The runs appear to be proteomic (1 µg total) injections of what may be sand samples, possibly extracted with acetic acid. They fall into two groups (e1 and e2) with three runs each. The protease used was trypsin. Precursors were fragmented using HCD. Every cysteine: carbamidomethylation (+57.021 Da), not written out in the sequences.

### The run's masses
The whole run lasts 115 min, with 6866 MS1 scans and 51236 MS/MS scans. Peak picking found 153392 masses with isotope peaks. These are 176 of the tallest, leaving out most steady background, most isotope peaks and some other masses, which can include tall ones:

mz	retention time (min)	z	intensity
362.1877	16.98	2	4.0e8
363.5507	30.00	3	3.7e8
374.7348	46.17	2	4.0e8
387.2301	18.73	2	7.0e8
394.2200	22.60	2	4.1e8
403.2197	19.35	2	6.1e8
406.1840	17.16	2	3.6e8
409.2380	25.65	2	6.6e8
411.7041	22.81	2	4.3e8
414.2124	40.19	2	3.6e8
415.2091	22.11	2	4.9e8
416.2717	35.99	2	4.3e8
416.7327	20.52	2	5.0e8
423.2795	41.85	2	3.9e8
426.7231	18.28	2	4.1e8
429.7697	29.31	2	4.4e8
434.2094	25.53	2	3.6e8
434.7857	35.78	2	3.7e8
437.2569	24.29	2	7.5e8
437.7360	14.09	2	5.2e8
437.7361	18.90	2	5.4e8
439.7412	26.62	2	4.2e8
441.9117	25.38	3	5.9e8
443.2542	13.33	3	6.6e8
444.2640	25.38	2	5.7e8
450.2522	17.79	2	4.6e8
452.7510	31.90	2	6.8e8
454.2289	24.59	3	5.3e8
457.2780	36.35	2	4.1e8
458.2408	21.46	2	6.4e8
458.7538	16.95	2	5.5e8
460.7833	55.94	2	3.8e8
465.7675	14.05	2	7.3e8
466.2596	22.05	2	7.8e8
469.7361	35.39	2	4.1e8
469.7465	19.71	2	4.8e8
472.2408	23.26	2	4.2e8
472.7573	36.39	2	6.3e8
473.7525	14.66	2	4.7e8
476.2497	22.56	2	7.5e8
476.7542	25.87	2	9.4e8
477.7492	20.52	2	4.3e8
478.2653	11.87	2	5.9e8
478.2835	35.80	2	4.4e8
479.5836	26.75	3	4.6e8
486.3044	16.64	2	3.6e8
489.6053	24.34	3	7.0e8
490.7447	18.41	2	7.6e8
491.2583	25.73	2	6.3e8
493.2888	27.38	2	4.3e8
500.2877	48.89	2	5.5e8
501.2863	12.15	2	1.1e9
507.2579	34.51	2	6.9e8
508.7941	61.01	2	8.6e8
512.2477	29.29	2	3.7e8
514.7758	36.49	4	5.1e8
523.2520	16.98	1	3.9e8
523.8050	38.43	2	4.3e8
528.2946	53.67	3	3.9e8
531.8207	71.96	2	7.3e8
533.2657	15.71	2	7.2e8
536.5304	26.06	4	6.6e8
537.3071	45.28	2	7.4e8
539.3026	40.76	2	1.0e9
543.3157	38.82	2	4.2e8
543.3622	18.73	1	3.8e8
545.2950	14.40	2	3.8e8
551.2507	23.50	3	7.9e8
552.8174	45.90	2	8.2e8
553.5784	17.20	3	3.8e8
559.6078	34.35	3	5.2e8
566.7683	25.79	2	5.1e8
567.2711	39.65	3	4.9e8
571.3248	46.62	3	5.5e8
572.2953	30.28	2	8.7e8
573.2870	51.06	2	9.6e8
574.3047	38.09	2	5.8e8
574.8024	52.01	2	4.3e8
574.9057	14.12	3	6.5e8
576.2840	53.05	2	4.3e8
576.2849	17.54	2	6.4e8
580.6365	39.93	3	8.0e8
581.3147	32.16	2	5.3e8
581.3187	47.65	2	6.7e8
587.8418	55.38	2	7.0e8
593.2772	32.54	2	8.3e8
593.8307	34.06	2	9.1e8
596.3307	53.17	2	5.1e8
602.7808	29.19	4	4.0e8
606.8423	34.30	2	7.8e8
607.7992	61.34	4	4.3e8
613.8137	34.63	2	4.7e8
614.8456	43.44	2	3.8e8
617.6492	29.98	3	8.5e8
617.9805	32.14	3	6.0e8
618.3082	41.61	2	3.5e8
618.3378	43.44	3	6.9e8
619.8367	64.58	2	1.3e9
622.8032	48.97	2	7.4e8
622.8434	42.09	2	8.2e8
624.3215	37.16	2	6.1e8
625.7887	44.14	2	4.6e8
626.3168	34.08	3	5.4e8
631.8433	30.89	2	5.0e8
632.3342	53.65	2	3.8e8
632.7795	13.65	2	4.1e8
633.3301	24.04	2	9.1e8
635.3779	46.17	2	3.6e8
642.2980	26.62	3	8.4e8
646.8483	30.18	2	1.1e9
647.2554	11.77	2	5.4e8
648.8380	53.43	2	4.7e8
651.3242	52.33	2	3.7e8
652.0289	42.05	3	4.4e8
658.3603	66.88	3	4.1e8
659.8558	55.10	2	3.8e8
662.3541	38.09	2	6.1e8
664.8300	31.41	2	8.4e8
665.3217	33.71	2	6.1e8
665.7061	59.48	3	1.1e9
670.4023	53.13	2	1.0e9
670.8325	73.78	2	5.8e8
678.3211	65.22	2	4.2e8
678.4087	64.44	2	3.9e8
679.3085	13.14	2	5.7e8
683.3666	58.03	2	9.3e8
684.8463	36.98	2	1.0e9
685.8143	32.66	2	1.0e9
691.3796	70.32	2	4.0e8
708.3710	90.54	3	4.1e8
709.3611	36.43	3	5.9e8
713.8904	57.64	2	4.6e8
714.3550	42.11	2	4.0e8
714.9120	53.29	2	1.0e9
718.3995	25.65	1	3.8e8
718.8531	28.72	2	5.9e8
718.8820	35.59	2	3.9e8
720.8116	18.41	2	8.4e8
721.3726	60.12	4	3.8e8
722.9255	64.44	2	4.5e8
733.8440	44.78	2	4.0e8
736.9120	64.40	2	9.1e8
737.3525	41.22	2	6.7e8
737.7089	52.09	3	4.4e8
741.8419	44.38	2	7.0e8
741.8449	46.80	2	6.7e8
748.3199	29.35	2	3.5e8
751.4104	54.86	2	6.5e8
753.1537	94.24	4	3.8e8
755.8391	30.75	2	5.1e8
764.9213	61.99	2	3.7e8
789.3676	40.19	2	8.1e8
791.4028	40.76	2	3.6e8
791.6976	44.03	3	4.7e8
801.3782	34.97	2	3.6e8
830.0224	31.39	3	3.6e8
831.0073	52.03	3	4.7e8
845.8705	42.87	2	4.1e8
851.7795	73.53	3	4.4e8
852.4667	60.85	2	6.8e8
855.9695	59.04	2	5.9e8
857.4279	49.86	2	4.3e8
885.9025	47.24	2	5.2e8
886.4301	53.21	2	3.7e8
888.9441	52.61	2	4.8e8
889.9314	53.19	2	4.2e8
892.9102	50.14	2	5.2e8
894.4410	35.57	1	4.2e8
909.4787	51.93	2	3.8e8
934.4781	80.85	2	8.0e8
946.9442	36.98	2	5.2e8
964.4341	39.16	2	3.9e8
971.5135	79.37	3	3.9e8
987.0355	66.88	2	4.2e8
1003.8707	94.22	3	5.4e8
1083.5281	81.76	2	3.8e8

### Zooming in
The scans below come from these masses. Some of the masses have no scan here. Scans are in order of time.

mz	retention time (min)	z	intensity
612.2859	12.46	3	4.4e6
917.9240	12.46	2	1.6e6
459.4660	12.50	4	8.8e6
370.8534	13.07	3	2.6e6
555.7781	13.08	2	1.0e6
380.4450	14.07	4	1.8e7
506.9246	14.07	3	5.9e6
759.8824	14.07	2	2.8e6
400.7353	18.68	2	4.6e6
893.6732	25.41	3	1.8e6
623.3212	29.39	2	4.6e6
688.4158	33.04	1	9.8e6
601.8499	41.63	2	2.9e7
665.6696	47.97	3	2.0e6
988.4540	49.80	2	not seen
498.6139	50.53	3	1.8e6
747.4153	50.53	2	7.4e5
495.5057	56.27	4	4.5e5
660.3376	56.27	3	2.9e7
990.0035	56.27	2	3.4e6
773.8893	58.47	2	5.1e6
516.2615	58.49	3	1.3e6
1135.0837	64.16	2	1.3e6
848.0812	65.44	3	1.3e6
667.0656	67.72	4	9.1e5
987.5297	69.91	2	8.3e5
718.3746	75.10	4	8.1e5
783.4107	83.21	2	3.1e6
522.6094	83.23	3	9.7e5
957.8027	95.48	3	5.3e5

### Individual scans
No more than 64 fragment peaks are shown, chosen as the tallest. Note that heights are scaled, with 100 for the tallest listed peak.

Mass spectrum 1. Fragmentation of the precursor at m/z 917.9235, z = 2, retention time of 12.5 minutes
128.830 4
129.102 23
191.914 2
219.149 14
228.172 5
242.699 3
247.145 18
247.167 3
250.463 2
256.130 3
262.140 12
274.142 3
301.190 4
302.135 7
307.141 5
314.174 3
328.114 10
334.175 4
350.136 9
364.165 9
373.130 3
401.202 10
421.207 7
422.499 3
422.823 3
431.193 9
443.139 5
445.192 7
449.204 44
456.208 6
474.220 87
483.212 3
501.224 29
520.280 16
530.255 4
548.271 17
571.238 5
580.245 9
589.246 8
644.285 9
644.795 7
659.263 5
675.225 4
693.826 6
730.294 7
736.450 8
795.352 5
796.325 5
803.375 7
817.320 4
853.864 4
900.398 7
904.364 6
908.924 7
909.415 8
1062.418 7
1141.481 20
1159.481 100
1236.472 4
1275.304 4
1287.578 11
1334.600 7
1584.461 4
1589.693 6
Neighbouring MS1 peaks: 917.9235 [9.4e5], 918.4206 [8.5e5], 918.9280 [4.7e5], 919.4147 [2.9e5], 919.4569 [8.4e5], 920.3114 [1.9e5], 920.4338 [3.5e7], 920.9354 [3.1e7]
Assigned peaks: {"307.141": "y2+ +CK", "364.165": "y3+ +G", "501.224": "y4+ +H", "730.294": "y7+ +GGD", "817.320": "y8+ +S", "904.364": "y9+ +S", "1062.418": "y11+ +GT", "1159.481": "y12+ +P", "580.245": "y12++", "1287.578": "y13+ +K", "644.285": "y13++", "693.826": "y14++ +V", "247.145": "b2+ +VF", "334.175": "b3+ +S", "449.204": "b4+ +D", "548.271": "b5+ +V", "129.102": "y1-H2O+", "483.212": "y4-H2O+", "1141.481": "y12-H2O+", "571.238": "y12-H2O++", "431.193": "b4-H2O+", "530.255": "b5-H2O+", "219.149": "a2+", "421.207": "a4+", "520.280": "a5+", "908.924": "precursor-H2O++", "909.415": "precursor-NH3++", "228.172": "internal VK", "256.130": "internal PGT", "302.135": "internal SDV", "350.136": "internal FSD"}
Potential peptides: {"VFSDVKPGTSSGGDHGCK": "firm, 99%"}

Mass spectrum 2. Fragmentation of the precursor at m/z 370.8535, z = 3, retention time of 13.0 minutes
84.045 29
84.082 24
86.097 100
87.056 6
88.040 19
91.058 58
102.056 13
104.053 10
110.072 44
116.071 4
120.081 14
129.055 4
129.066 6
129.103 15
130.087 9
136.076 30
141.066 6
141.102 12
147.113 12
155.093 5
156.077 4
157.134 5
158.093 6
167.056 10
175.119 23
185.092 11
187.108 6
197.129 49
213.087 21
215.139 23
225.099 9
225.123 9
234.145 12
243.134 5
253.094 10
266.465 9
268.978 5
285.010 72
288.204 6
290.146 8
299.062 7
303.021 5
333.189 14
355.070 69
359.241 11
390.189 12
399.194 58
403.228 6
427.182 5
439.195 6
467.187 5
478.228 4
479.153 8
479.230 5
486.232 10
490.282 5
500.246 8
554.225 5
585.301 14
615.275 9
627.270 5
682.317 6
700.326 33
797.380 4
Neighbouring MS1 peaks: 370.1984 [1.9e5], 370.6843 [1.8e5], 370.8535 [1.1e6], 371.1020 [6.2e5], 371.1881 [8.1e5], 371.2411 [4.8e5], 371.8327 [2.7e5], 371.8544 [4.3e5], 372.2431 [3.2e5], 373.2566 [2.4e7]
Assigned peaks: {"147.113": "y1+ +K", "234.145": "y2+ +S", "486.232": "y4+ +DH", "585.301": "y5+ +V", "700.326": "y6+ +D", "797.380": "y7+ +P", "399.194": "y7++", "266.465": "y7+++", "290.146": "y8+++ +A", "243.134": "b2+ +EL", "129.103": "y1-H2O+", "130.087": "y1-NH3+", "682.317": "y6-H2O+", "390.189": "y7-H2O++", "225.123": "b2-H2O+", "102.056": "a1+", "215.139": "a2+", "427.182": "internal PDVD", "439.195": "internal VDHS", "467.187": "internal DVDH", "84.045": "Imm-E-H2O", "84.082": "Imm-K-NH3", "86.097": "Imm-L/I", "88.040": "Imm-D", "110.072": "Imm-H"}
Potential peptides: {"ELAPDVDHSK": "firm, 99%"}

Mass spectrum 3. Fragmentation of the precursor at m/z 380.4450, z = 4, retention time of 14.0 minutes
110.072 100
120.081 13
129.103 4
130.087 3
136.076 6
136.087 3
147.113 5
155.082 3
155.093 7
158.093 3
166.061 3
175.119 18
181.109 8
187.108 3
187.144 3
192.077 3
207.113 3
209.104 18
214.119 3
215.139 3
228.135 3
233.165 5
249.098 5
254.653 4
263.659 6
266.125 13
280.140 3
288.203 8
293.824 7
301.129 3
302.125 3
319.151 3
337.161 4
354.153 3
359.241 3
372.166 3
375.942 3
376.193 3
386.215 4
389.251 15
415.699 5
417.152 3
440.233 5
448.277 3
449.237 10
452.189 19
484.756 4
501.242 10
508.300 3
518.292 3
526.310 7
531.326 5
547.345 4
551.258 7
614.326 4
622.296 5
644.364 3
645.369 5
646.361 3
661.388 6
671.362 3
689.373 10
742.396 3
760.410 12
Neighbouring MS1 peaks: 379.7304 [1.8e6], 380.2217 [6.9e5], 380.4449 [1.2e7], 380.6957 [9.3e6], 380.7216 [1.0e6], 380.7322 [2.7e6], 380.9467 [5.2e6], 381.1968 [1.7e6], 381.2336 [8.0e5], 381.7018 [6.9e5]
Assigned peaks: {"175.119": "y1+ +R", "288.203": "y2+ +L", "389.251": "y3+ +T", "526.310": "y4+ +H", "263.659": "y4++", "689.373": "y5+ +Y", "760.410": "y6+ +A", "449.237": "y7++ +H", "484.756": "y8++ +A", "266.125": "b2+ +HQ", "337.161": "b3+ +A", "452.189": "b4+ +D", "551.258": "b5+ +V", "622.296": "b6+ +A", "415.699": "b8++ +HA", "158.093": "y1-NH3+", "508.300": "y4-H2O+", "254.653": "y4-H2O++", "671.362": "y5-H2O+", "742.396": "y6-H2O+", "440.233": "y7-H2O++", "249.098": "b2-NH3+", "319.151": "b3-H2O+", "375.942": "precursor-H2O++++", "181.109": "internal AH-CO", "187.144": "internal TL-CO", "209.104": "internal AH", "215.139": "internal TL", "280.140": "internal AHA", "301.129": "internal YH", "372.166": "internal HAY", "110.072": "Imm-H", "136.076": "Imm-Y", "376.193": "precursor-H2O++++ 13C"}
Potential peptides: {"HQADVAHAYHTLR": "firm, 99%"}

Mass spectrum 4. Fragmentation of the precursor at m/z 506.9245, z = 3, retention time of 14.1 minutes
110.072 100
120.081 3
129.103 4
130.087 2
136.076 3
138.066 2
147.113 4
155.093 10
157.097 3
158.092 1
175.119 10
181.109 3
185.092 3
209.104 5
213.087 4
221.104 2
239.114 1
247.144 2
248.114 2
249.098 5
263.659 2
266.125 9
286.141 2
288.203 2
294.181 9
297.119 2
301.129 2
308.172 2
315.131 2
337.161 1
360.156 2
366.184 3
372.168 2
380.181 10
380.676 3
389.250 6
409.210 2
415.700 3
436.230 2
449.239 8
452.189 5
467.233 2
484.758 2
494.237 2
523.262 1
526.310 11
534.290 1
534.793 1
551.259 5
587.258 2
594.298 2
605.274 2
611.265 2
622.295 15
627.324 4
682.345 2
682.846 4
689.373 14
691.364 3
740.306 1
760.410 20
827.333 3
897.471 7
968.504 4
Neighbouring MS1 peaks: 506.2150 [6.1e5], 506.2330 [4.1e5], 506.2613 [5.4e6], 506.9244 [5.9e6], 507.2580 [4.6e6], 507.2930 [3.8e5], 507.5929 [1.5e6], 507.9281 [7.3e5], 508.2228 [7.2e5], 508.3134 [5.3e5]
The same neutral mass as scan 3, in a different charge state and at about the same time. Recurring here: scan 3's y2+, y3+, y4+, y4++, y5+, y6+, y7++ and y8++.
Assigned peaks: {"175.119": "y1+ +R", "288.203": "y2+ +L", "389.250": "y3+ +T", "526.310": "y4+ +H", "263.659": "y4++", "689.373": "y5+ +Y", "760.410": "y6+ +A", "897.471": "y7+ +H", "449.239": "y7++", "968.504": "y8+ +A", "484.758": "y8++", "534.290": "y9++ +V", "627.324": "y11++ +AD", "266.125": "b2+ +HQ", "337.161": "b3+ +A", "452.189": "b4+ +D", "551.259": "b5+ +V", "622.295": "b6+ +A", "380.181": "b7++ +H", "415.700": "b8++ +A", "158.092": "y1-NH3+", "682.345": "y12-H2O++", "682.846": "y12-NH3++", "248.114": "b2-H2O+", "249.098": "b2-NH3+", "605.274": "b6-NH3+", "523.262": "a5+", "594.298": "a6+", "181.109": "internal AH-CO", "209.104": "internal AH", "221.104": "internal HT-H2O", "239.114": "internal HT", "286.141": "internal ADV", "301.129": "internal YH", "308.172": "internal VAH", "315.131": "internal QAD", "372.168": "internal HAY", "110.072": "Imm-H", "136.076": "Imm-Y", "534.793": "y9++ 13C"}
Potential peptides: {"HQADVAHAYHTLR": "firm, 99%"}

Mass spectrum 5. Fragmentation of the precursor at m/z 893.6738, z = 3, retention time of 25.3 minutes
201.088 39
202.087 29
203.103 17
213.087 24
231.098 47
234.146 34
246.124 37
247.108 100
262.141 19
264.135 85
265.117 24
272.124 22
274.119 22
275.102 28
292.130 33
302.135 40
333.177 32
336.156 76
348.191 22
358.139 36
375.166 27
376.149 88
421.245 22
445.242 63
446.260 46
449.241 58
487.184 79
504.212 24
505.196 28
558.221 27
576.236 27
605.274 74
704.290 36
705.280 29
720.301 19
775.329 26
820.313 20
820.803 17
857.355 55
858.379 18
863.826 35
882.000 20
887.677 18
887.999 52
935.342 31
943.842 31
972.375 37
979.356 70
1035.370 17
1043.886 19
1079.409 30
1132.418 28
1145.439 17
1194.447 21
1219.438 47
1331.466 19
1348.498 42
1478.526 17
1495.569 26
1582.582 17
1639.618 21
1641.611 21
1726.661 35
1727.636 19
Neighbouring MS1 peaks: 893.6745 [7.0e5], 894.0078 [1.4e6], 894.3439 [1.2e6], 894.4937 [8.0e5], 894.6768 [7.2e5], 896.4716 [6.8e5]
Assigned peaks: {"234.146": "y2+ +SK", "348.191": "y3+ +N", "445.242": "y4+ +P", "605.274": "y5+ +C", "720.301": "y6+ +D", "857.355": "y7+ +H", "972.375": "y8+ +D", "1132.418": "y9+ +C", "1219.438": "y10+ +S", "1348.498": "y11+ +E", "1495.569": "y12+ +F", "1582.582": "y13+ +S", "1639.618": "y14+ +G", "820.313": "y14++", "1726.661": "y15+ +S", "863.826": "y15++", "943.842": "y16++ +C", "979.356": "y17++ +A", "1043.886": "y18++ +E", "1079.409": "y19++ +A", "1194.447": "y21++ +TE", "292.130": "b2+ +QY", "1331.466": "y11-NH3+", "1478.526": "y12-NH3+", "1035.370": "y18-NH3++", "274.119": "b2-H2O+", "275.102": "b2-NH3+", "375.166": "b3-H2O+", "376.149": "b3-NH3+", "504.212": "b4-H2O+", "505.196": "b4-NH3+", "576.236": "b5-NH3+", "704.290": "b6-H2O+", "705.280": "b6-NH3+", "775.329": "b7-H2O+", "264.135": "a2+", "887.677": "precursor-H2O+++", "887.999": "precursor-NH3+++", "201.088": "internal EA", "203.103": "internal TE-CO", "213.087": "internal TE-H2O", "231.098": "internal TE", "247.108": "internal YT-H2O", "265.117": "internal YT", "272.124": "internal AEA", "302.135": "internal TEA"}
Potential peptides: {"QYTEAEACSGSFESCDHDCPNSK": "firm, 99%"}

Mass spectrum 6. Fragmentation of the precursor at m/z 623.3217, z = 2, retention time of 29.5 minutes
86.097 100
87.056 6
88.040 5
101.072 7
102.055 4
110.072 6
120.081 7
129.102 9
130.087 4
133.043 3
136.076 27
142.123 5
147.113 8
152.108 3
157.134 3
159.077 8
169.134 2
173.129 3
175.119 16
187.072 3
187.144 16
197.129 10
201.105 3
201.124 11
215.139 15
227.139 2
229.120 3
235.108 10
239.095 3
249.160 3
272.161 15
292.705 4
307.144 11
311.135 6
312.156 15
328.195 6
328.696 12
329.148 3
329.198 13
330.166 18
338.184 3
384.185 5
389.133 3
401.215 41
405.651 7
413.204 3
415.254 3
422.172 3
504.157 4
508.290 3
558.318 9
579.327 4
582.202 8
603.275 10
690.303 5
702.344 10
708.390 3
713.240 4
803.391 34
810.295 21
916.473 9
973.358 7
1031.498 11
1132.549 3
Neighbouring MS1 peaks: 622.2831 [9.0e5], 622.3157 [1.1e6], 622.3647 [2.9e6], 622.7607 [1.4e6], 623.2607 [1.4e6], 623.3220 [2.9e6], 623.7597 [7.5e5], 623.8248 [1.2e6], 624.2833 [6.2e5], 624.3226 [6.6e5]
Assigned peaks: {"175.119": "y1+ +R", "401.215": "y3+ +PE", "603.275": "y5+ +SD", "702.344": "y6+ +V", "803.391": "y7+ +T", "916.473": "y8+ +I", "1031.498": "y9+ +D", "1132.549": "y10+ +T", "215.139": "b2+ +LT", "330.166": "b3+ +D", "384.185": "y3-NH3+", "197.129": "b2-H2O+", "312.156": "b3-H2O+", "187.144": "a2+", "173.129": "internal TV-CO", "201.124": "internal TV", "229.120": "internal DI", "86.097": "Imm-L/I", "88.040": "Imm-D", "102.055": "Imm-E"}
Potential peptides: {"LTDITVSDPER": "firm, 99%"}

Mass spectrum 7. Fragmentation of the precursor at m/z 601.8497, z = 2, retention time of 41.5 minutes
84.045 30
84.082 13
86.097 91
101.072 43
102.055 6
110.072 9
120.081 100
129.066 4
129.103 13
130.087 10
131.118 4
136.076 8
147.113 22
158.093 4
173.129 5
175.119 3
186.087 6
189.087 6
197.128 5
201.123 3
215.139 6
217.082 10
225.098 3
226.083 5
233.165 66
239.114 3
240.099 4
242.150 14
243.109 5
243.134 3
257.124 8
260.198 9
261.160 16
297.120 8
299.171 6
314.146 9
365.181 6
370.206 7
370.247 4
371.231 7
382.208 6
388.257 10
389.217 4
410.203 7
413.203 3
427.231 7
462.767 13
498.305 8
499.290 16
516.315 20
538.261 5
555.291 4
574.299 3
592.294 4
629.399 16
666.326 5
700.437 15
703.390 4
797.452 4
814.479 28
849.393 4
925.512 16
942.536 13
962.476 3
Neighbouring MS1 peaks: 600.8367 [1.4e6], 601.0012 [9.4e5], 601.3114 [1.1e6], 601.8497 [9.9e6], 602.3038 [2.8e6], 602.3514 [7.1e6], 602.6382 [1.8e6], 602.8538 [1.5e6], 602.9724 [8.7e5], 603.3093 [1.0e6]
Assigned peaks: {"147.113": "y1+ +K", "260.198": "y2+ +L", "388.257": "y3+ +Q", "516.315": "y4+ +Q", "629.399": "y5+ +I", "700.437": "y6+ +A", "814.479": "y7+ +N", "942.536": "y8+ +Q", "261.160": "b2+ +FL", "389.217": "b3+ +Q", "574.299": "b5+ +NA", "129.103": "y1-H2O+", "130.087": "y1-NH3+", "370.247": "y3-H2O+", "371.231": "y3-NH3+", "498.305": "y4-H2O+", "499.290": "y4-NH3+", "797.452": "y7-NH3+", "925.512": "y8-NH3+", "233.165": "a2+", "158.093": "internal NA-CO", "186.087": "internal NA", "242.150": "internal LQ", "243.109": "internal QN", "257.124": "internal QQ", "299.171": "internal NAI", "314.146": "internal QNA", "370.206": "internal IQQ", "427.231": "internal LQNA", "84.045": "Imm-Q-NH3", "84.082": "Imm-K-NH3", "86.097": "Imm-L/I", "101.072": "Imm-Q", "120.081": "Imm-F"}
Potential peptides: {"FLQNAIQQLK": "firm, 99%"}

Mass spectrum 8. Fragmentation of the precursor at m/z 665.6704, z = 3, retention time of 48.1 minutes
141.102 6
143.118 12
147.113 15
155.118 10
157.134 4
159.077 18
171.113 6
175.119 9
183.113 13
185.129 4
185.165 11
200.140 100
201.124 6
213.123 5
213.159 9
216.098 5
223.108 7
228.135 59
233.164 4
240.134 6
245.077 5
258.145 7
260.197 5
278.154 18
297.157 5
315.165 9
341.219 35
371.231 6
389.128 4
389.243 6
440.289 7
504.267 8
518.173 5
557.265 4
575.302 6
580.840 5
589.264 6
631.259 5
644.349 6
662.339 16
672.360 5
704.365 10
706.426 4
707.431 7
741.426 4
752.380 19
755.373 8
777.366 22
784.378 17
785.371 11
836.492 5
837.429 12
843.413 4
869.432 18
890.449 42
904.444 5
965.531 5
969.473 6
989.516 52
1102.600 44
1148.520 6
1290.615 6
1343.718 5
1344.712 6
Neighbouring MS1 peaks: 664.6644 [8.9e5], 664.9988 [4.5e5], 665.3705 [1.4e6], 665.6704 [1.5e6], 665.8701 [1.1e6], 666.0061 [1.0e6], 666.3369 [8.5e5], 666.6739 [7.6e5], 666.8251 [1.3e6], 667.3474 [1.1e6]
Assigned peaks: {"147.113": "y1+ +K", "278.154": "y2+ +M", "704.365": "y12++", "784.378": "y13++ +C", "869.432": "y15++ +GI", "159.077": "b2+ +SA", "258.145": "b3+ +V", "315.165": "b4+ +G", "1343.718": "y12-CH4SO+", "672.360": "y12-CH4SO++", "752.380": "y13-CH4SO++", "837.429": "y15-CH4SO++", "240.134": "b3-H2O+", "297.157": "b4-H2O+", "1344.712": "y12-CH4SO+ 13C"}
Potential peptides: {"SAVGICSM(ox)GVMRPELIMK": "tentative, 55%", "SAVGICSMGVM(ox)RPELIMK": "speculative, 35%"}
Positional isomers that this scan does not fully resolve.

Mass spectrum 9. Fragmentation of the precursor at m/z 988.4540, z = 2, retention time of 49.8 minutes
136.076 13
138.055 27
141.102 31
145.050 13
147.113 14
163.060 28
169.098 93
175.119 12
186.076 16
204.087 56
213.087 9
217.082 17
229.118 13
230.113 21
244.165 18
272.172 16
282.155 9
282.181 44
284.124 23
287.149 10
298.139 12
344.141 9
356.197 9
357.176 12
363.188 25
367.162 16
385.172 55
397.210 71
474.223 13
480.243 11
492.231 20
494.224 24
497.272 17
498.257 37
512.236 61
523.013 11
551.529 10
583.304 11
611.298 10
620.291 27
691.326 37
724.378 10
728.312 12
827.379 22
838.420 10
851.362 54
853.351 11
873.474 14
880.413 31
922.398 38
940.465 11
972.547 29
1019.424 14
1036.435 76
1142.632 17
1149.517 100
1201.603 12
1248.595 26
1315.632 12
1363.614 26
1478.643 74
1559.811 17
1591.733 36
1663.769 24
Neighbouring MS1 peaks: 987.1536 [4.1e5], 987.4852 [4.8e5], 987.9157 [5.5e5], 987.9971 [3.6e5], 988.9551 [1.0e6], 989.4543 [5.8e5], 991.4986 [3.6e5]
Assigned peaks: {"147.113": "y1+ +K", "363.188": "y3+ +SE", "492.231": "y4+ +E", "620.291": "y5+ +Q", "691.326": "y6+ +A", "851.362": "y7+ +C", "922.398": "y8+ +A", "1036.435": "y9+ +N", "1149.517": "y10+ +L", "1248.595": "y11+ +V", "1363.614": "y12+ +D", "1478.643": "y13+ +D", "1591.733": "y14+ +L", "880.413": "y16++ +PA", "217.082": "b2+ +TD", "385.172": "b4+ +PA", "498.257": "b5+ +L", "728.312": "b7+ +DD", "827.379": "b8+ +V", "940.465": "b9+ +L", "474.223": "y4-H2O+", "1019.424": "y9-NH3+", "367.162": "b4-H2O+", "480.243": "b5-H2O+", "357.176": "a4+", "141.102": "internal PA-CO", "169.098": "internal PA", "213.087": "internal DP", "229.118": "internal LD", "282.181": "internal PAL", "284.124": "internal DPA", "397.210": "internal DPAL", "512.236": "internal PALDD"}
Potential peptides: {"TDPALDDVLNACAQESEK": "firm, 99%"}

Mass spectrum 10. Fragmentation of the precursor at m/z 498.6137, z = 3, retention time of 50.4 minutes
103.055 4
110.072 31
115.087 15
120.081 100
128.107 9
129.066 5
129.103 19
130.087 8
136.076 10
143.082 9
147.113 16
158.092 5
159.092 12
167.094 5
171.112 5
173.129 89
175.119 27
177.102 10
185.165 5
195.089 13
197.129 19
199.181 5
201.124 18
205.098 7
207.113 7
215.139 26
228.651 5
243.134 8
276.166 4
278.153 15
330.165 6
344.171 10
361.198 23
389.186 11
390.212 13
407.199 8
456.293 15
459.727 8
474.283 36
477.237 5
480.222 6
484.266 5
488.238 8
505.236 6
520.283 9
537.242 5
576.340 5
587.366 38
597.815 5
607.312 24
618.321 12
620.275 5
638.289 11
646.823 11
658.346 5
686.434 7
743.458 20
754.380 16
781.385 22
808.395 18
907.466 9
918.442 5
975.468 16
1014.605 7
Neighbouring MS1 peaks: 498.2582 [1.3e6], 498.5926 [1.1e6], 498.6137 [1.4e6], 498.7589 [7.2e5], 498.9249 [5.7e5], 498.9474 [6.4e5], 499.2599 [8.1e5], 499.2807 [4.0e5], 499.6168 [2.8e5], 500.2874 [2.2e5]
Assigned peaks: {"175.119": "y1+ +R", "361.198": "y2+ +W", "474.283": "y3+ +L", "587.366": "y4+ +L", "686.434": "y5+ +V", "743.458": "y6+ +G", "1014.605": "y9+ +GTI", "576.340": "y10++ +H", "143.082": "b2+ +AA", "480.222": "b5+ +AEH", "537.242": "b6+ +G", "638.289": "b7+ +T", "808.395": "b9+ +IG", "907.466": "b10+ +V", "158.092": "y1-NH3+", "344.171": "y2-NH3+", "620.275": "b7-H2O+", "115.087": "a2+", "110.072": "Imm-H", "159.092": "Imm-W"}
Potential peptides: {"AAAEHGTIGVLLWR": "firm, 99%"}

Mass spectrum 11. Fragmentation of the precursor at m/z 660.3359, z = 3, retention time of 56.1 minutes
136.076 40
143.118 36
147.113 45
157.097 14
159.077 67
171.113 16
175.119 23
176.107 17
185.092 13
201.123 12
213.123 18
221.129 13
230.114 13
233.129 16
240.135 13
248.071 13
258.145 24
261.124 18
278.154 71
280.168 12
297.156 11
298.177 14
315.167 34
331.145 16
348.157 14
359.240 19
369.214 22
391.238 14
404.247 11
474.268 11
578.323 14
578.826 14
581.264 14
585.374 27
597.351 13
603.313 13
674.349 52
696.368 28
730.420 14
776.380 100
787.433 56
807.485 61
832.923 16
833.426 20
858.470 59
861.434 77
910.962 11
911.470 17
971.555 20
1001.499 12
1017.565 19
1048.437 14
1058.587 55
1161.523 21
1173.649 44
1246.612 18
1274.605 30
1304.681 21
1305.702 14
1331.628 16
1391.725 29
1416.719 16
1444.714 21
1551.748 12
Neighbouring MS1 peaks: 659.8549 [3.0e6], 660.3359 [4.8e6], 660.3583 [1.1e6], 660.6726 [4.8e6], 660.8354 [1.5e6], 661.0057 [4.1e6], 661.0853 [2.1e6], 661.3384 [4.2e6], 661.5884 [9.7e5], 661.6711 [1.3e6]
Assigned peaks: {"147.113": "y1+ +K", "278.154": "y2+ +M", "391.238": "y3+ +I", "730.420": "y6+ +PEL", "1017.565": "y8+ +MR", "1173.649": "y10+ +GV", "1304.681": "y11+ +M", "1391.725": "y12+ +S", "696.368": "y12++", "1551.748": "y13+ +C", "776.380": "y13++", "832.923": "y14++ +I", "861.434": "y15++ +G", "910.962": "y16++ +V", "159.077": "b2+ +SA", "258.145": "b3+ +V", "315.167": "b4+ +G", "261.124": "y2-NH3+", "578.323": "y10-H2O++", "240.135": "b3-H2O+", "297.156": "b4-H2O+", "143.118": "internal AV-CO", "157.097": "internal VG", "171.113": "internal AV", "248.071": "internal CS", "331.145": "internal GIC", "578.826": "y10-H2O++ 13C", "833.426": "y14++ 13C", "911.470": "y16++ 13C"}
Potential peptides: {"SAVGICSMGVMRPELIMK": "firm, 99%"}
Likely also present: YPSLAIAEDIAR/2 at m/z 659.86, with y1+ 175.119, b3+ 348.157, y3+ 359.240, y4+ 474.268, y5+ 603.313, y6+ 674.349, y7+ 787.433, y8+ 858.470, y9+ 971.555, y10+ 1058.587

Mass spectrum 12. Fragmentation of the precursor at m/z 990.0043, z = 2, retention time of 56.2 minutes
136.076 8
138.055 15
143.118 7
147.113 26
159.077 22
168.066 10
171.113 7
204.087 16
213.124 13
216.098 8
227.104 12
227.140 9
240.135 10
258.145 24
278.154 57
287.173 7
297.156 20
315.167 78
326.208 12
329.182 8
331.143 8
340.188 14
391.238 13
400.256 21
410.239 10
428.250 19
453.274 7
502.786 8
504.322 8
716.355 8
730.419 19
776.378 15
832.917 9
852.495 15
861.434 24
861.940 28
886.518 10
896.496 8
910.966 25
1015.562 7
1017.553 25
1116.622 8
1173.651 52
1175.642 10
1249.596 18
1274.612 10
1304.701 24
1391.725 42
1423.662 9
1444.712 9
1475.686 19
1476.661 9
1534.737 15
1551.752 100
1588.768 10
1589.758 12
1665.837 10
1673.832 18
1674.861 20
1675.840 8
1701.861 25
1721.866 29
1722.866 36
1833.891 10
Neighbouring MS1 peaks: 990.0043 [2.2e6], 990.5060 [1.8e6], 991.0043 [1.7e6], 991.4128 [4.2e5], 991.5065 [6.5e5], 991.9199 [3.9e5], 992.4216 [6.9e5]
Same neutral mass as scan 11, in a different charge state and at about the same time. The peaks in common include scan 11's y10+, y11+, y12+, y13+, y13++, y14++, y15++ and y16++.
Assigned peaks: {"147.113": "y1+ +K", "278.154": "y2+ +M", "391.238": "y3+ +I", "504.322": "y4+ +L", "730.419": "y6+ +PE", "886.518": "y7+ +R", "1017.553": "y8+ +M", "1116.622": "y9+ +V", "1173.651": "y10+ +G", "1304.701": "y11+ +M", "1391.725": "y12+ +S", "1551.752": "y13+ +C", "776.378": "y13++", "832.917": "y14++ +I", "1721.866": "y15+ +G", "861.434": "y15++", "910.966": "y16++ +V", "159.077": "b2+ +SA", "258.145": "b3+ +V", "315.167": "b4+ +G", "428.250": "b5+ +I", "1249.596": "b12+", "1475.686": "b14+ +PE", "1588.768": "b15+ +L", "1701.861": "b16+ +I", "1534.737": "y13-NH3+", "240.135": "b3-H2O+", "297.156": "b4-H2O+", "410.239": "b5-H2O+", "287.173": "a4+", "400.256": "a5+", "143.118": "internal AV-CO", "171.113": "internal AV", "227.104": "internal PE", "331.143": "internal GIC", "340.188": "internal PEL", "453.274": "internal PELI", "861.940": "y15++ 13C", "1589.758": "b15+ 13C", "1722.866": "y15+ 13C"}
Potential peptides: {"SAVGICSMGVMRPELIMK": "firm, 99%"}

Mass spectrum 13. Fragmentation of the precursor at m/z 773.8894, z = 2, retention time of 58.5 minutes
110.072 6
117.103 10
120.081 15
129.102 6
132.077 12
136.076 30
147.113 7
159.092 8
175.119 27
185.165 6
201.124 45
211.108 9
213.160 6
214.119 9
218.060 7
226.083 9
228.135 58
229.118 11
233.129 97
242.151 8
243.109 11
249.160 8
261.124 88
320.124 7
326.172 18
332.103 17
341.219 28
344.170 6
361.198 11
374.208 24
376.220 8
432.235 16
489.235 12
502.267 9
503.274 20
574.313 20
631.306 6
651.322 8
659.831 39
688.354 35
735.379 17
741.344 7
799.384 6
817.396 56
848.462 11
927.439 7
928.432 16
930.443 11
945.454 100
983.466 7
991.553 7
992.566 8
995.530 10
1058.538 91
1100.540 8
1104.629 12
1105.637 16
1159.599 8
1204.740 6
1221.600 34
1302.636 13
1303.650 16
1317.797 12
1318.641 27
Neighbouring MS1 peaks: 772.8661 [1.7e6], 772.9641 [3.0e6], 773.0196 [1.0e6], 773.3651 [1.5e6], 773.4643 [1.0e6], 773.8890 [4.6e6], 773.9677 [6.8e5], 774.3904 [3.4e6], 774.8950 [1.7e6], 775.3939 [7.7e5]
Assigned peaks: {"175.119": "y1+ +R", "361.198": "y2+ +W", "432.235": "y3+ +A", "503.274": "y4+ +A", "574.313": "y5+ +A", "688.354": "y6+ +N", "817.396": "y7+ +E", "945.454": "y8+ +Q", "1058.538": "y9+ +L", "1221.600": "y10+ +Y", "659.831": "y11++ +P", "229.118": "b2+ +DL", "326.172": "b3+ +P", "489.235": "b4+ +Y", "344.170": "y2-NH3+", "799.384": "y7-H2O+", "927.439": "y8-H2O+", "928.432": "y8-NH3+", "651.322": "y11-NH3++", "211.108": "b2-H2O+", "201.124": "a2+", "214.119": "internal AAA", "233.129": "internal PY-CO", "242.151": "internal LQ", "261.124": "internal PY", "374.208": "internal LPY", "502.267": "internal PYLQ", "631.306": "internal PYLQE", "136.076": "Imm-Y", "159.092": "Imm-W"}
Potential peptides: {"DLPYLQENAAAWR": "firm, 99%"}

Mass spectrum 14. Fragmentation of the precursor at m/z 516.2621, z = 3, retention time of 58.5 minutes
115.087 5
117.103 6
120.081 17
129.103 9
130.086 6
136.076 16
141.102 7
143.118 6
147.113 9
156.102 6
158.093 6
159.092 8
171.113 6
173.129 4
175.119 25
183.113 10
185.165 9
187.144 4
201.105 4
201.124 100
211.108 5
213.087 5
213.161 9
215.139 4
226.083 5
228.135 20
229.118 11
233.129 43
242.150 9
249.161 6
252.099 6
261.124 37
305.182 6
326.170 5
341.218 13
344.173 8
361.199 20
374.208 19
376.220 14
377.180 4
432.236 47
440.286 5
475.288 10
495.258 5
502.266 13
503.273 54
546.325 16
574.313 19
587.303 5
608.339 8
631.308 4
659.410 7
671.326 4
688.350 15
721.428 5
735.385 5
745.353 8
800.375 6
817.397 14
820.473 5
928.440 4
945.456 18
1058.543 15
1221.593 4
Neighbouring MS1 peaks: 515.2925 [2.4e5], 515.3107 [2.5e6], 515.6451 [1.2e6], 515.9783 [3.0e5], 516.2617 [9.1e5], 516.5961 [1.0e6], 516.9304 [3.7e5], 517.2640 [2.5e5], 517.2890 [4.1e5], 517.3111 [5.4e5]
Same neutral mass as scan 13, at another charge and at about the same time. The peaks in common include scan 13's y3+, y4+, y5+, y6+, y7+, y8+, y9+ and y10+.
Assigned peaks: {"175.119": "y1+ +R", "361.199": "y2+ +W", "432.236": "y3+ +A", "503.273": "y4+ +A", "574.313": "y5+ +A", "688.350": "y6+ +N", "817.397": "y7+ +E", "945.456": "y8+ +Q", "1058.543": "y9+ +L", "1221.593": "y10+ +Y", "229.118": "b2+ +DL", "326.170": "b3+ +P", "158.093": "y1-NH3+", "344.173": "y2-NH3+", "671.326": "y6-NH3+", "800.375": "y7-NH3+", "211.108": "b2-H2O+", "201.124": "a2+", "233.129": "internal PY-CO", "242.150": "internal LQ", "261.124": "internal PY", "374.208": "internal LPY", "502.266": "internal PYLQ", "631.308": "internal PYLQE", "745.353": "internal PYLQEN", "136.076": "Imm-Y", "159.092": "Imm-W"}
Potential peptides: {"DLPYLQENAAAWR": "firm, 99%"}
Likely also present: VQLVIETTLAVAGTK/3 at m/z 514.98, with y1+ 147.113, b2+ 228.135, y3+ 305.182, b3+ 341.218, y4+ 376.220, b4+ 440.286, y5+ 475.288, y6+ 546.325, y7+ 659.410

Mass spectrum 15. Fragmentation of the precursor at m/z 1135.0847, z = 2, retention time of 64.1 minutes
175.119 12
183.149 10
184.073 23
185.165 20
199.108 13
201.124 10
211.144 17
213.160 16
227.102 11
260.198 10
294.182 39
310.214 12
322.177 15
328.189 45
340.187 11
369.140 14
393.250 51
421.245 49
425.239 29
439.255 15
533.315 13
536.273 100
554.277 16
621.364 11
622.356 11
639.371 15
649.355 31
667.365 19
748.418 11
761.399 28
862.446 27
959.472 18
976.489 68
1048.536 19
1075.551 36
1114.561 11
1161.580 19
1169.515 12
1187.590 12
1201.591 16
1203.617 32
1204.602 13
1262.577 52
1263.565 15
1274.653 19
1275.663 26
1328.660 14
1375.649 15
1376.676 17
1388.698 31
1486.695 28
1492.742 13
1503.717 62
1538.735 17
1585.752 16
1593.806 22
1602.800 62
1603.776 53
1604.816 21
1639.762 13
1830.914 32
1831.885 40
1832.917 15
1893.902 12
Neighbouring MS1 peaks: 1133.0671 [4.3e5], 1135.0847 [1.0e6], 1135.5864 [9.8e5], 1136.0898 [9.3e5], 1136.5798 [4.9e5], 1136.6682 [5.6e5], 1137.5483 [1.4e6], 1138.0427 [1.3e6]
Assigned peaks: {"260.198": "y2+ +LK", "533.315": "y4+ +CL", "761.399": "y6+ +NN", "862.446": "y7+ +T", "976.489": "y8+ +N", "1075.551": "y9+ +V", "1203.617": "y10+ +Q", "1274.653": "y11+ +A", "1388.698": "y12+ +N", "1503.717": "y13+ +D", "1602.800": "y14+ +V", "1830.914": "y16+ +DI", "227.102": "b2+ +EP", "340.187": "b3+ +L", "439.255": "b4+ +V", "554.277": "b5+ +D", "667.365": "b6+ +I", "959.472": "y8-NH3+", "1486.695": "y13-NH3+", "1585.752": "y14-NH3+", "322.177": "b3-H2O+", "421.245": "b4-H2O+", "536.273": "b5-H2O+", "649.355": "b6-H2O+", "748.418": "b7-H2O+", "1048.536": "b10-H2O+", "1275.663": "b12-H2O+", "199.108": "a2+", "639.371": "a6+", "183.149": "internal PL-CO", "185.165": "internal LV-CO", "211.144": "internal PL", "213.160": "internal LV", "310.214": "internal PLV", "328.189": "internal LVD", "425.239": "internal PLVD"}
Potential peptides: {"EPLVDIVDNAQVNTNNCLLK": "firm, 99%"}

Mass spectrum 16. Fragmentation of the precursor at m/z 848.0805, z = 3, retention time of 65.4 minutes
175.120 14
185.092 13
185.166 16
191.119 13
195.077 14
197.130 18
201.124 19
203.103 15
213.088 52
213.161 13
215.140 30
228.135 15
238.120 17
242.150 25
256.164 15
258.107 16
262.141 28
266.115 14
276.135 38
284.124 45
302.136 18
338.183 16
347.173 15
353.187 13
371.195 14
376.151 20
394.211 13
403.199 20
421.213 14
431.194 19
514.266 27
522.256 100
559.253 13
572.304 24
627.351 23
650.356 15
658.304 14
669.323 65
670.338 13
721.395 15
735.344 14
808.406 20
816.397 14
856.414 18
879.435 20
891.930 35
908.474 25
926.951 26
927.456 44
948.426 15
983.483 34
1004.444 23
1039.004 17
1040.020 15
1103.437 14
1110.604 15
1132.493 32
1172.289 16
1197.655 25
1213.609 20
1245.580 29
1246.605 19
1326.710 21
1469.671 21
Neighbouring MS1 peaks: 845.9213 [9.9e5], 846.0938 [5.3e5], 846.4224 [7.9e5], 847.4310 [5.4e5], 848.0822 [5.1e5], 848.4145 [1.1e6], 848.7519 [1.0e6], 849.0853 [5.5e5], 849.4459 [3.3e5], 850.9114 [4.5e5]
Assigned peaks: {"262.141": "y2+ +DK", "522.256": "y4+ +PY", "669.323": "y5+ +F", "1004.444": "y8+ +YGD", "1132.493": "y9+ +Q", "1245.580": "y10+ +I", "1469.671": "y12+ +SH", "735.344": "y12++", "926.951": "y16++", "983.483": "y17++ +L", "302.136": "b3+ +ETA", "1039.004": "y18-NH3++", "213.088": "b2-H2O+", "284.124": "b3-H2O+", "431.194": "b4-H2O+", "559.253": "b5-H2O+", "203.103": "a2+", "256.164": "internal LAA", "338.183": "internal SHI", "347.173": "internal AFQ", "376.151": "internal PYD", "927.456": "y16++ 13C"}
Potential peptides: {"ETAFQLAALQSHIQYGDFPYDK": "good, 90%"}

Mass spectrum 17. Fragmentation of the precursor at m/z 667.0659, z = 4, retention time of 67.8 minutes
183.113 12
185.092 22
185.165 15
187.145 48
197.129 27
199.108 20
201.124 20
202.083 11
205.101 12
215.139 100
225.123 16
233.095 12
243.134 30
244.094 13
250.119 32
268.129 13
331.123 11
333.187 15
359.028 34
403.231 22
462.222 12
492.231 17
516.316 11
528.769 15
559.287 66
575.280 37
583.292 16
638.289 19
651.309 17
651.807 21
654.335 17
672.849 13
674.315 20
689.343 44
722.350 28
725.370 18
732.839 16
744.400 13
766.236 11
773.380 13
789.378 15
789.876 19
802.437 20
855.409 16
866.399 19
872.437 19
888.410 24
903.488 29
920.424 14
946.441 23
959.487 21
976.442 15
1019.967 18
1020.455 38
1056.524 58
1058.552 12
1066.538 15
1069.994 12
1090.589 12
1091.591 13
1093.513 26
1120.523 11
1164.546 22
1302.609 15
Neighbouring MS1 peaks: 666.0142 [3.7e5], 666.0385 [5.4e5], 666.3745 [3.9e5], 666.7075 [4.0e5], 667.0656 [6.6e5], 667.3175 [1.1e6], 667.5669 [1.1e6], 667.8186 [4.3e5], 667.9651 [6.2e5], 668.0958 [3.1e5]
Assigned peaks: {"403.231": "y3+ +VER", "575.280": "y5+ +GD", "722.350": "y6+ +F", "946.441": "y8+ +SH", "1093.513": "y9+ +F", "1164.546": "y10+ +A", "651.309": "y11++ +H", "732.839": "y12++ +Y", "789.378": "y13++ +L", "976.442": "y16++ +NEM", "1019.967": "y17++ +S", "243.134": "b2+ +EL", "225.123": "b2-H2O+", "215.139": "a2+", "651.807": "y11++ 13C", "789.876": "y13++ 13C"}
Potential peptides: {"ELSPTVSNEMLYHAFSHFGDVER": "firm, 99%"}

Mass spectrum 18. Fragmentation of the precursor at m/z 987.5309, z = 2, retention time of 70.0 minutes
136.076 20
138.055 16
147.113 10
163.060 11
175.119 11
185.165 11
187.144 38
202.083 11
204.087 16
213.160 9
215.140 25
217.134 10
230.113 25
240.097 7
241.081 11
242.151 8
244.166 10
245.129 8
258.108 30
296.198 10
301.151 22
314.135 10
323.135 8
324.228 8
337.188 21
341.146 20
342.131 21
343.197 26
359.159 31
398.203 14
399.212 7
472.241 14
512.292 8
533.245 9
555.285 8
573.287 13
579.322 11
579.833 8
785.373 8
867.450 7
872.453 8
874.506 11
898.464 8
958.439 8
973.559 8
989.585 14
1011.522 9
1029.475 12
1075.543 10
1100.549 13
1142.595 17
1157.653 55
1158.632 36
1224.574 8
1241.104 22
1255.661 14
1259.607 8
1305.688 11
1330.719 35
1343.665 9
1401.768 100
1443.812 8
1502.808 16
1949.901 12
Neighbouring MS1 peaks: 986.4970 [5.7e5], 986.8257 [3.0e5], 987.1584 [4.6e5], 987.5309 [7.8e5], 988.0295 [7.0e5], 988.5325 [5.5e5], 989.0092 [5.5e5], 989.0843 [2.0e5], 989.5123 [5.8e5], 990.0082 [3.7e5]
Assigned peaks: {"147.113": "y1+ +K", "973.559": "y9+", "1157.653": "y11+ +PS", "579.322": "y11++", "1401.768": "y13+ +PF", "1502.808": "y14+ +T", "215.140": "b2+ +TI", "343.197": "b3+ +Q", "472.241": "b4+ +E", "573.287": "b5+ +T", "555.285": "b5-H2O+", "187.144": "a2+", "314.135": "internal PSQ(deam)", "341.146": "internal QET-H2O", "359.159": "internal QET"}
Potential peptides: {"TIQETPFPSQ(deam)SIAEALIK": "fair, 80%"}

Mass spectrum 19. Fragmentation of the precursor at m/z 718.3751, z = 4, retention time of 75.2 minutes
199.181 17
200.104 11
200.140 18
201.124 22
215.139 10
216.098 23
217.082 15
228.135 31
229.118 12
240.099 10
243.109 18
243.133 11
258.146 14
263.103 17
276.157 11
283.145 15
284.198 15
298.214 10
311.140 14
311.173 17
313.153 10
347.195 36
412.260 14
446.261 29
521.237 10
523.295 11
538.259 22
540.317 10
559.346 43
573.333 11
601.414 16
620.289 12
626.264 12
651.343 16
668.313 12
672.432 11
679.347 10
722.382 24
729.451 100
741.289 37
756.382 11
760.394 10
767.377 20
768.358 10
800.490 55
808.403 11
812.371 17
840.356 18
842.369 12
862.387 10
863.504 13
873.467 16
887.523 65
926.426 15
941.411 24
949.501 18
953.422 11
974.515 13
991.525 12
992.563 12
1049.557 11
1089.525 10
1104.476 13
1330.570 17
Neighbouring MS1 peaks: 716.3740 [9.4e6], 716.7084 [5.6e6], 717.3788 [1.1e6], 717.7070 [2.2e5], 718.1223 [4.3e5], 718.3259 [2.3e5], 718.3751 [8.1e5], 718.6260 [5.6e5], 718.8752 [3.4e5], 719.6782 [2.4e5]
Assigned peaks: {"276.157": "y2+ +EK", "347.195": "y3+ +A", "446.261": "y4+ +V", "559.346": "y5+ +L", "672.432": "y6+ +L", "729.451": "y7+ +G", "800.490": "y8+ +A", "887.523": "y9+ +S", "298.214": "b3+ +ALL", "412.260": "b4+ +N", "540.317": "b6+ +GA", "756.382": "b8+ +TD", "258.146": "y2-H2O+", "523.295": "b6-NH3+", "926.426": "b17-H2O++", "216.098": "internal SAG", "243.109": "internal NGA", "284.198": "internal GLL"}
Potential peptides: {"ALLNGATDEELEQHFSNISAGLLVAEK at M+1": "good, 90%"}

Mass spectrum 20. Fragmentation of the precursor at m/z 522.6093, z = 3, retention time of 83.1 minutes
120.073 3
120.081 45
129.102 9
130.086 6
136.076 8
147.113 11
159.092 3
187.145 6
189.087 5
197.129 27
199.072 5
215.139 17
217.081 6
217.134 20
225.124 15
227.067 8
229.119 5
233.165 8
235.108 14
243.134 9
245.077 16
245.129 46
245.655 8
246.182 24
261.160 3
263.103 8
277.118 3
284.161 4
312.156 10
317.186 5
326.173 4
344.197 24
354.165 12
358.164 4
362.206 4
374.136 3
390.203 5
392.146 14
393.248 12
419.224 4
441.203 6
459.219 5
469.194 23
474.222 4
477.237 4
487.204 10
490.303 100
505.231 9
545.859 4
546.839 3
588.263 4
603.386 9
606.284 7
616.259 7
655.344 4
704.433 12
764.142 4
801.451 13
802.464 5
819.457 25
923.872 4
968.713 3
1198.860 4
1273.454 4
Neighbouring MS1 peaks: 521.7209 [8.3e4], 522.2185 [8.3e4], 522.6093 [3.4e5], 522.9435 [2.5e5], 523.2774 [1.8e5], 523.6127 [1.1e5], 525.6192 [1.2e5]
Assigned peaks: {"147.113": "y1+ +K", "246.182": "y2+ +V", "393.248": "y3+ +F", "197.129": "y3++", "490.303": "y4+ +P", "245.655": "y4++", "603.386": "y5+ +L", "704.433": "y6+ +T", "819.457": "y7+ +D", "243.134": "b2+ +EL", "487.204": "b4+ +ED", "129.102": "y1-H2O+", "130.086": "y1-NH3+", "801.451": "y7-H2O+", "225.124": "b2-H2O+", "354.165": "b3-H2O+", "469.194": "b4-H2O+", "616.259": "b5-H2O+", "215.139": "a2+", "189.087": "internal DT-CO", "199.072": "internal DT-H2O", "217.081": "internal DT", "217.134": "internal PF-CO", "227.067": "internal ED-H2O", "229.119": "internal ID", "233.165": "internal FI-CO", "235.108": "internal DF-CO", "245.077": "internal ED", "245.129": "internal PF", "261.160": "internal FI", "263.103": "internal DF", "344.197": "internal PFV", "358.164": "internal LED", "374.136": "internal EDF-H2O", "392.146": "internal EDF", "477.237": "internal FIDT", "505.231": "internal LEDF", "120.081": "Imm-F"}
Potential peptides: {"ELEDFIDTLPFVK": "firm, 99%"}

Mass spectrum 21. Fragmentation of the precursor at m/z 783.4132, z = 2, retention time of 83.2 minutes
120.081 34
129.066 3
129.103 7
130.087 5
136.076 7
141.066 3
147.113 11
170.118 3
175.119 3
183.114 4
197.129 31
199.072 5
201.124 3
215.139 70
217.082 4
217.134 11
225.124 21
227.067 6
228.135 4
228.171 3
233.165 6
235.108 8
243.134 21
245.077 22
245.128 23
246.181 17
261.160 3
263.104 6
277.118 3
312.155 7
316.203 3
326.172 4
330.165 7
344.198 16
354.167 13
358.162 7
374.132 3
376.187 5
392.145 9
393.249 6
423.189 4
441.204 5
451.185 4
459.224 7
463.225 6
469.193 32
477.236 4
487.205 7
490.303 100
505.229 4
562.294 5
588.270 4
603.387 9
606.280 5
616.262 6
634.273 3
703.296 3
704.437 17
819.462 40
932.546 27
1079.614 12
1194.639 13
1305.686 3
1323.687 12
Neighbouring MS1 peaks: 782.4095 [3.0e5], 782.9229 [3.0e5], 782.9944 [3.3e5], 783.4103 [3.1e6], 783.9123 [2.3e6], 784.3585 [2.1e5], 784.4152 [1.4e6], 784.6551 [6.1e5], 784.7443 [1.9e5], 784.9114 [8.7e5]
Same neutral mass as scan 20, at another charge and at about the same time. The peaks in common include scan 20's b4+, y1+, y2+, y3+, y4+, y5+, y6+ and y7+.
Assigned peaks: {"147.113": "y1+ +K", "246.181": "y2+ +V", "393.249": "y3+ +F", "490.303": "y4+ +P", "603.387": "y5+ +L", "704.437": "y6+ +T", "819.462": "y7+ +D", "932.546": "y8+ +I", "1079.614": "y9+ +F", "1194.639": "y10+ +D", "1323.687": "y11+ +E", "243.134": "b2+ +EL", "487.205": "b4+ +ED", "634.273": "b5+ +F", "129.103": "y1-H2O+", "130.087": "y1-NH3+", "228.171": "y2-H2O+", "225.124": "b2-H2O+", "354.167": "b3-H2O+", "469.193": "b4-H2O+", "616.262": "b5-H2O+", "215.139": "a2+", "606.280": "a5+", "199.072": "internal DT-H2O", "217.082": "internal DT", "217.134": "internal PF-CO", "227.067": "internal ED-H2O", "233.165": "internal FI-CO", "235.108": "internal DF-CO", "245.077": "internal ED", "245.128": "internal PF", "261.160": "internal FI", "263.104": "internal DF", "312.155": "internal IDT-H2O", "330.165": "internal IDT", "344.198": "internal PFV", "358.162": "internal LED", "374.132": "internal EDF-H2O", "376.187": "internal DFI", "392.145": "internal EDF", "477.236": "internal FIDT", "505.229": "internal LEDF", "120.081": "Imm-F"}
Potential peptides: {"ELEDFIDTLPFVK": "firm, 99%"}

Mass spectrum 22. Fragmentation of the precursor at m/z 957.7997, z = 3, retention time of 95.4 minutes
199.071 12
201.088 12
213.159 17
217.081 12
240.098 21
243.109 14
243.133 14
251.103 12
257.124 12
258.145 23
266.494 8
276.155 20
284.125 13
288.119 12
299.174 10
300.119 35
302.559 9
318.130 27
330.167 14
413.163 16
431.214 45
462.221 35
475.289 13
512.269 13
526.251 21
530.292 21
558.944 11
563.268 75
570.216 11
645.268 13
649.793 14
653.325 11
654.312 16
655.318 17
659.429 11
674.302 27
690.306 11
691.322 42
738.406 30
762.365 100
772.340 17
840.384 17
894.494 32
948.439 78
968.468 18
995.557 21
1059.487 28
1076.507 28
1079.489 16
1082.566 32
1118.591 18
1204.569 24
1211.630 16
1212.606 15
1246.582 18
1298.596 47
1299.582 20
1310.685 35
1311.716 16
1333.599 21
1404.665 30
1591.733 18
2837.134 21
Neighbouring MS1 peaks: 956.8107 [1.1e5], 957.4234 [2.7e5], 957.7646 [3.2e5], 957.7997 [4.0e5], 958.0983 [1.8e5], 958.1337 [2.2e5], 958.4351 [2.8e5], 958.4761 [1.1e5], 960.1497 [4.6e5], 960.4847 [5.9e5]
Assigned peaks: no ion series assigned
Potential peptides: no reliable match

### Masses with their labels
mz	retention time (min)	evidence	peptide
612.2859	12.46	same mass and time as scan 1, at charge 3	VFSDVKPGTSSGGDHGCK
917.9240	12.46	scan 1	VFSDVKPGTSSGGDHGCK
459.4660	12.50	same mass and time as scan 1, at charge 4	VFSDVKPGTSSGGDHGCK
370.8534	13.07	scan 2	ELAPDVDHSK
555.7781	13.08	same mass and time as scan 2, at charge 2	ELAPDVDHSK
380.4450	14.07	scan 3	HQADVAHAYHTLR
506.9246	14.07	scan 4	HQADVAHAYHTLR
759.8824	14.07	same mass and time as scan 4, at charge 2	HQADVAHAYHTLR
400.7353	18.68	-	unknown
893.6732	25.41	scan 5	QYTEAEACSGSFESCDHDCPNSK
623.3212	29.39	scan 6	LTDITVSDPER
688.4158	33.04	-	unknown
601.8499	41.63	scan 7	FLQNAIQQLK
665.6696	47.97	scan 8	SAVGICSM(ox)GVMRPELIMK (site uncertain)
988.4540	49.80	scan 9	TDPALDDVLNACAQESEK
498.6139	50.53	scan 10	AAAEHGTIGVLLWR
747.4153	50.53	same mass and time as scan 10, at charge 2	AAAEHGTIGVLLWR
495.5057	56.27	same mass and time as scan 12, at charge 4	SAVGICSMGVMRPELIMK
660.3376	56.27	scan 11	SAVGICSMGVMRPELIMK
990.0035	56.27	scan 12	SAVGICSMGVMRPELIMK
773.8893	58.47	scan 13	DLPYLQENAAAWR
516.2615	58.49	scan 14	DLPYLQENAAAWR
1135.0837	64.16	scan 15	EPLVDIVDNAQVNTNNCLLK
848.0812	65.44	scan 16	ETAFQLAALQSHIQYGDFPYDK
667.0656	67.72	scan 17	ELSPTVSNEMLYHAFSHFGDVER
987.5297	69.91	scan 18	TIQETPFPSQ(deam)SIAEALIK (uncertain)
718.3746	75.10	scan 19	ALLNGATDEELEQHFSNISAGLLVAEK at M+1
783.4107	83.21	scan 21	ELEDFIDTLPFVK
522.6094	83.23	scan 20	ELEDFIDTLPFVK
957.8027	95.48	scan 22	unknown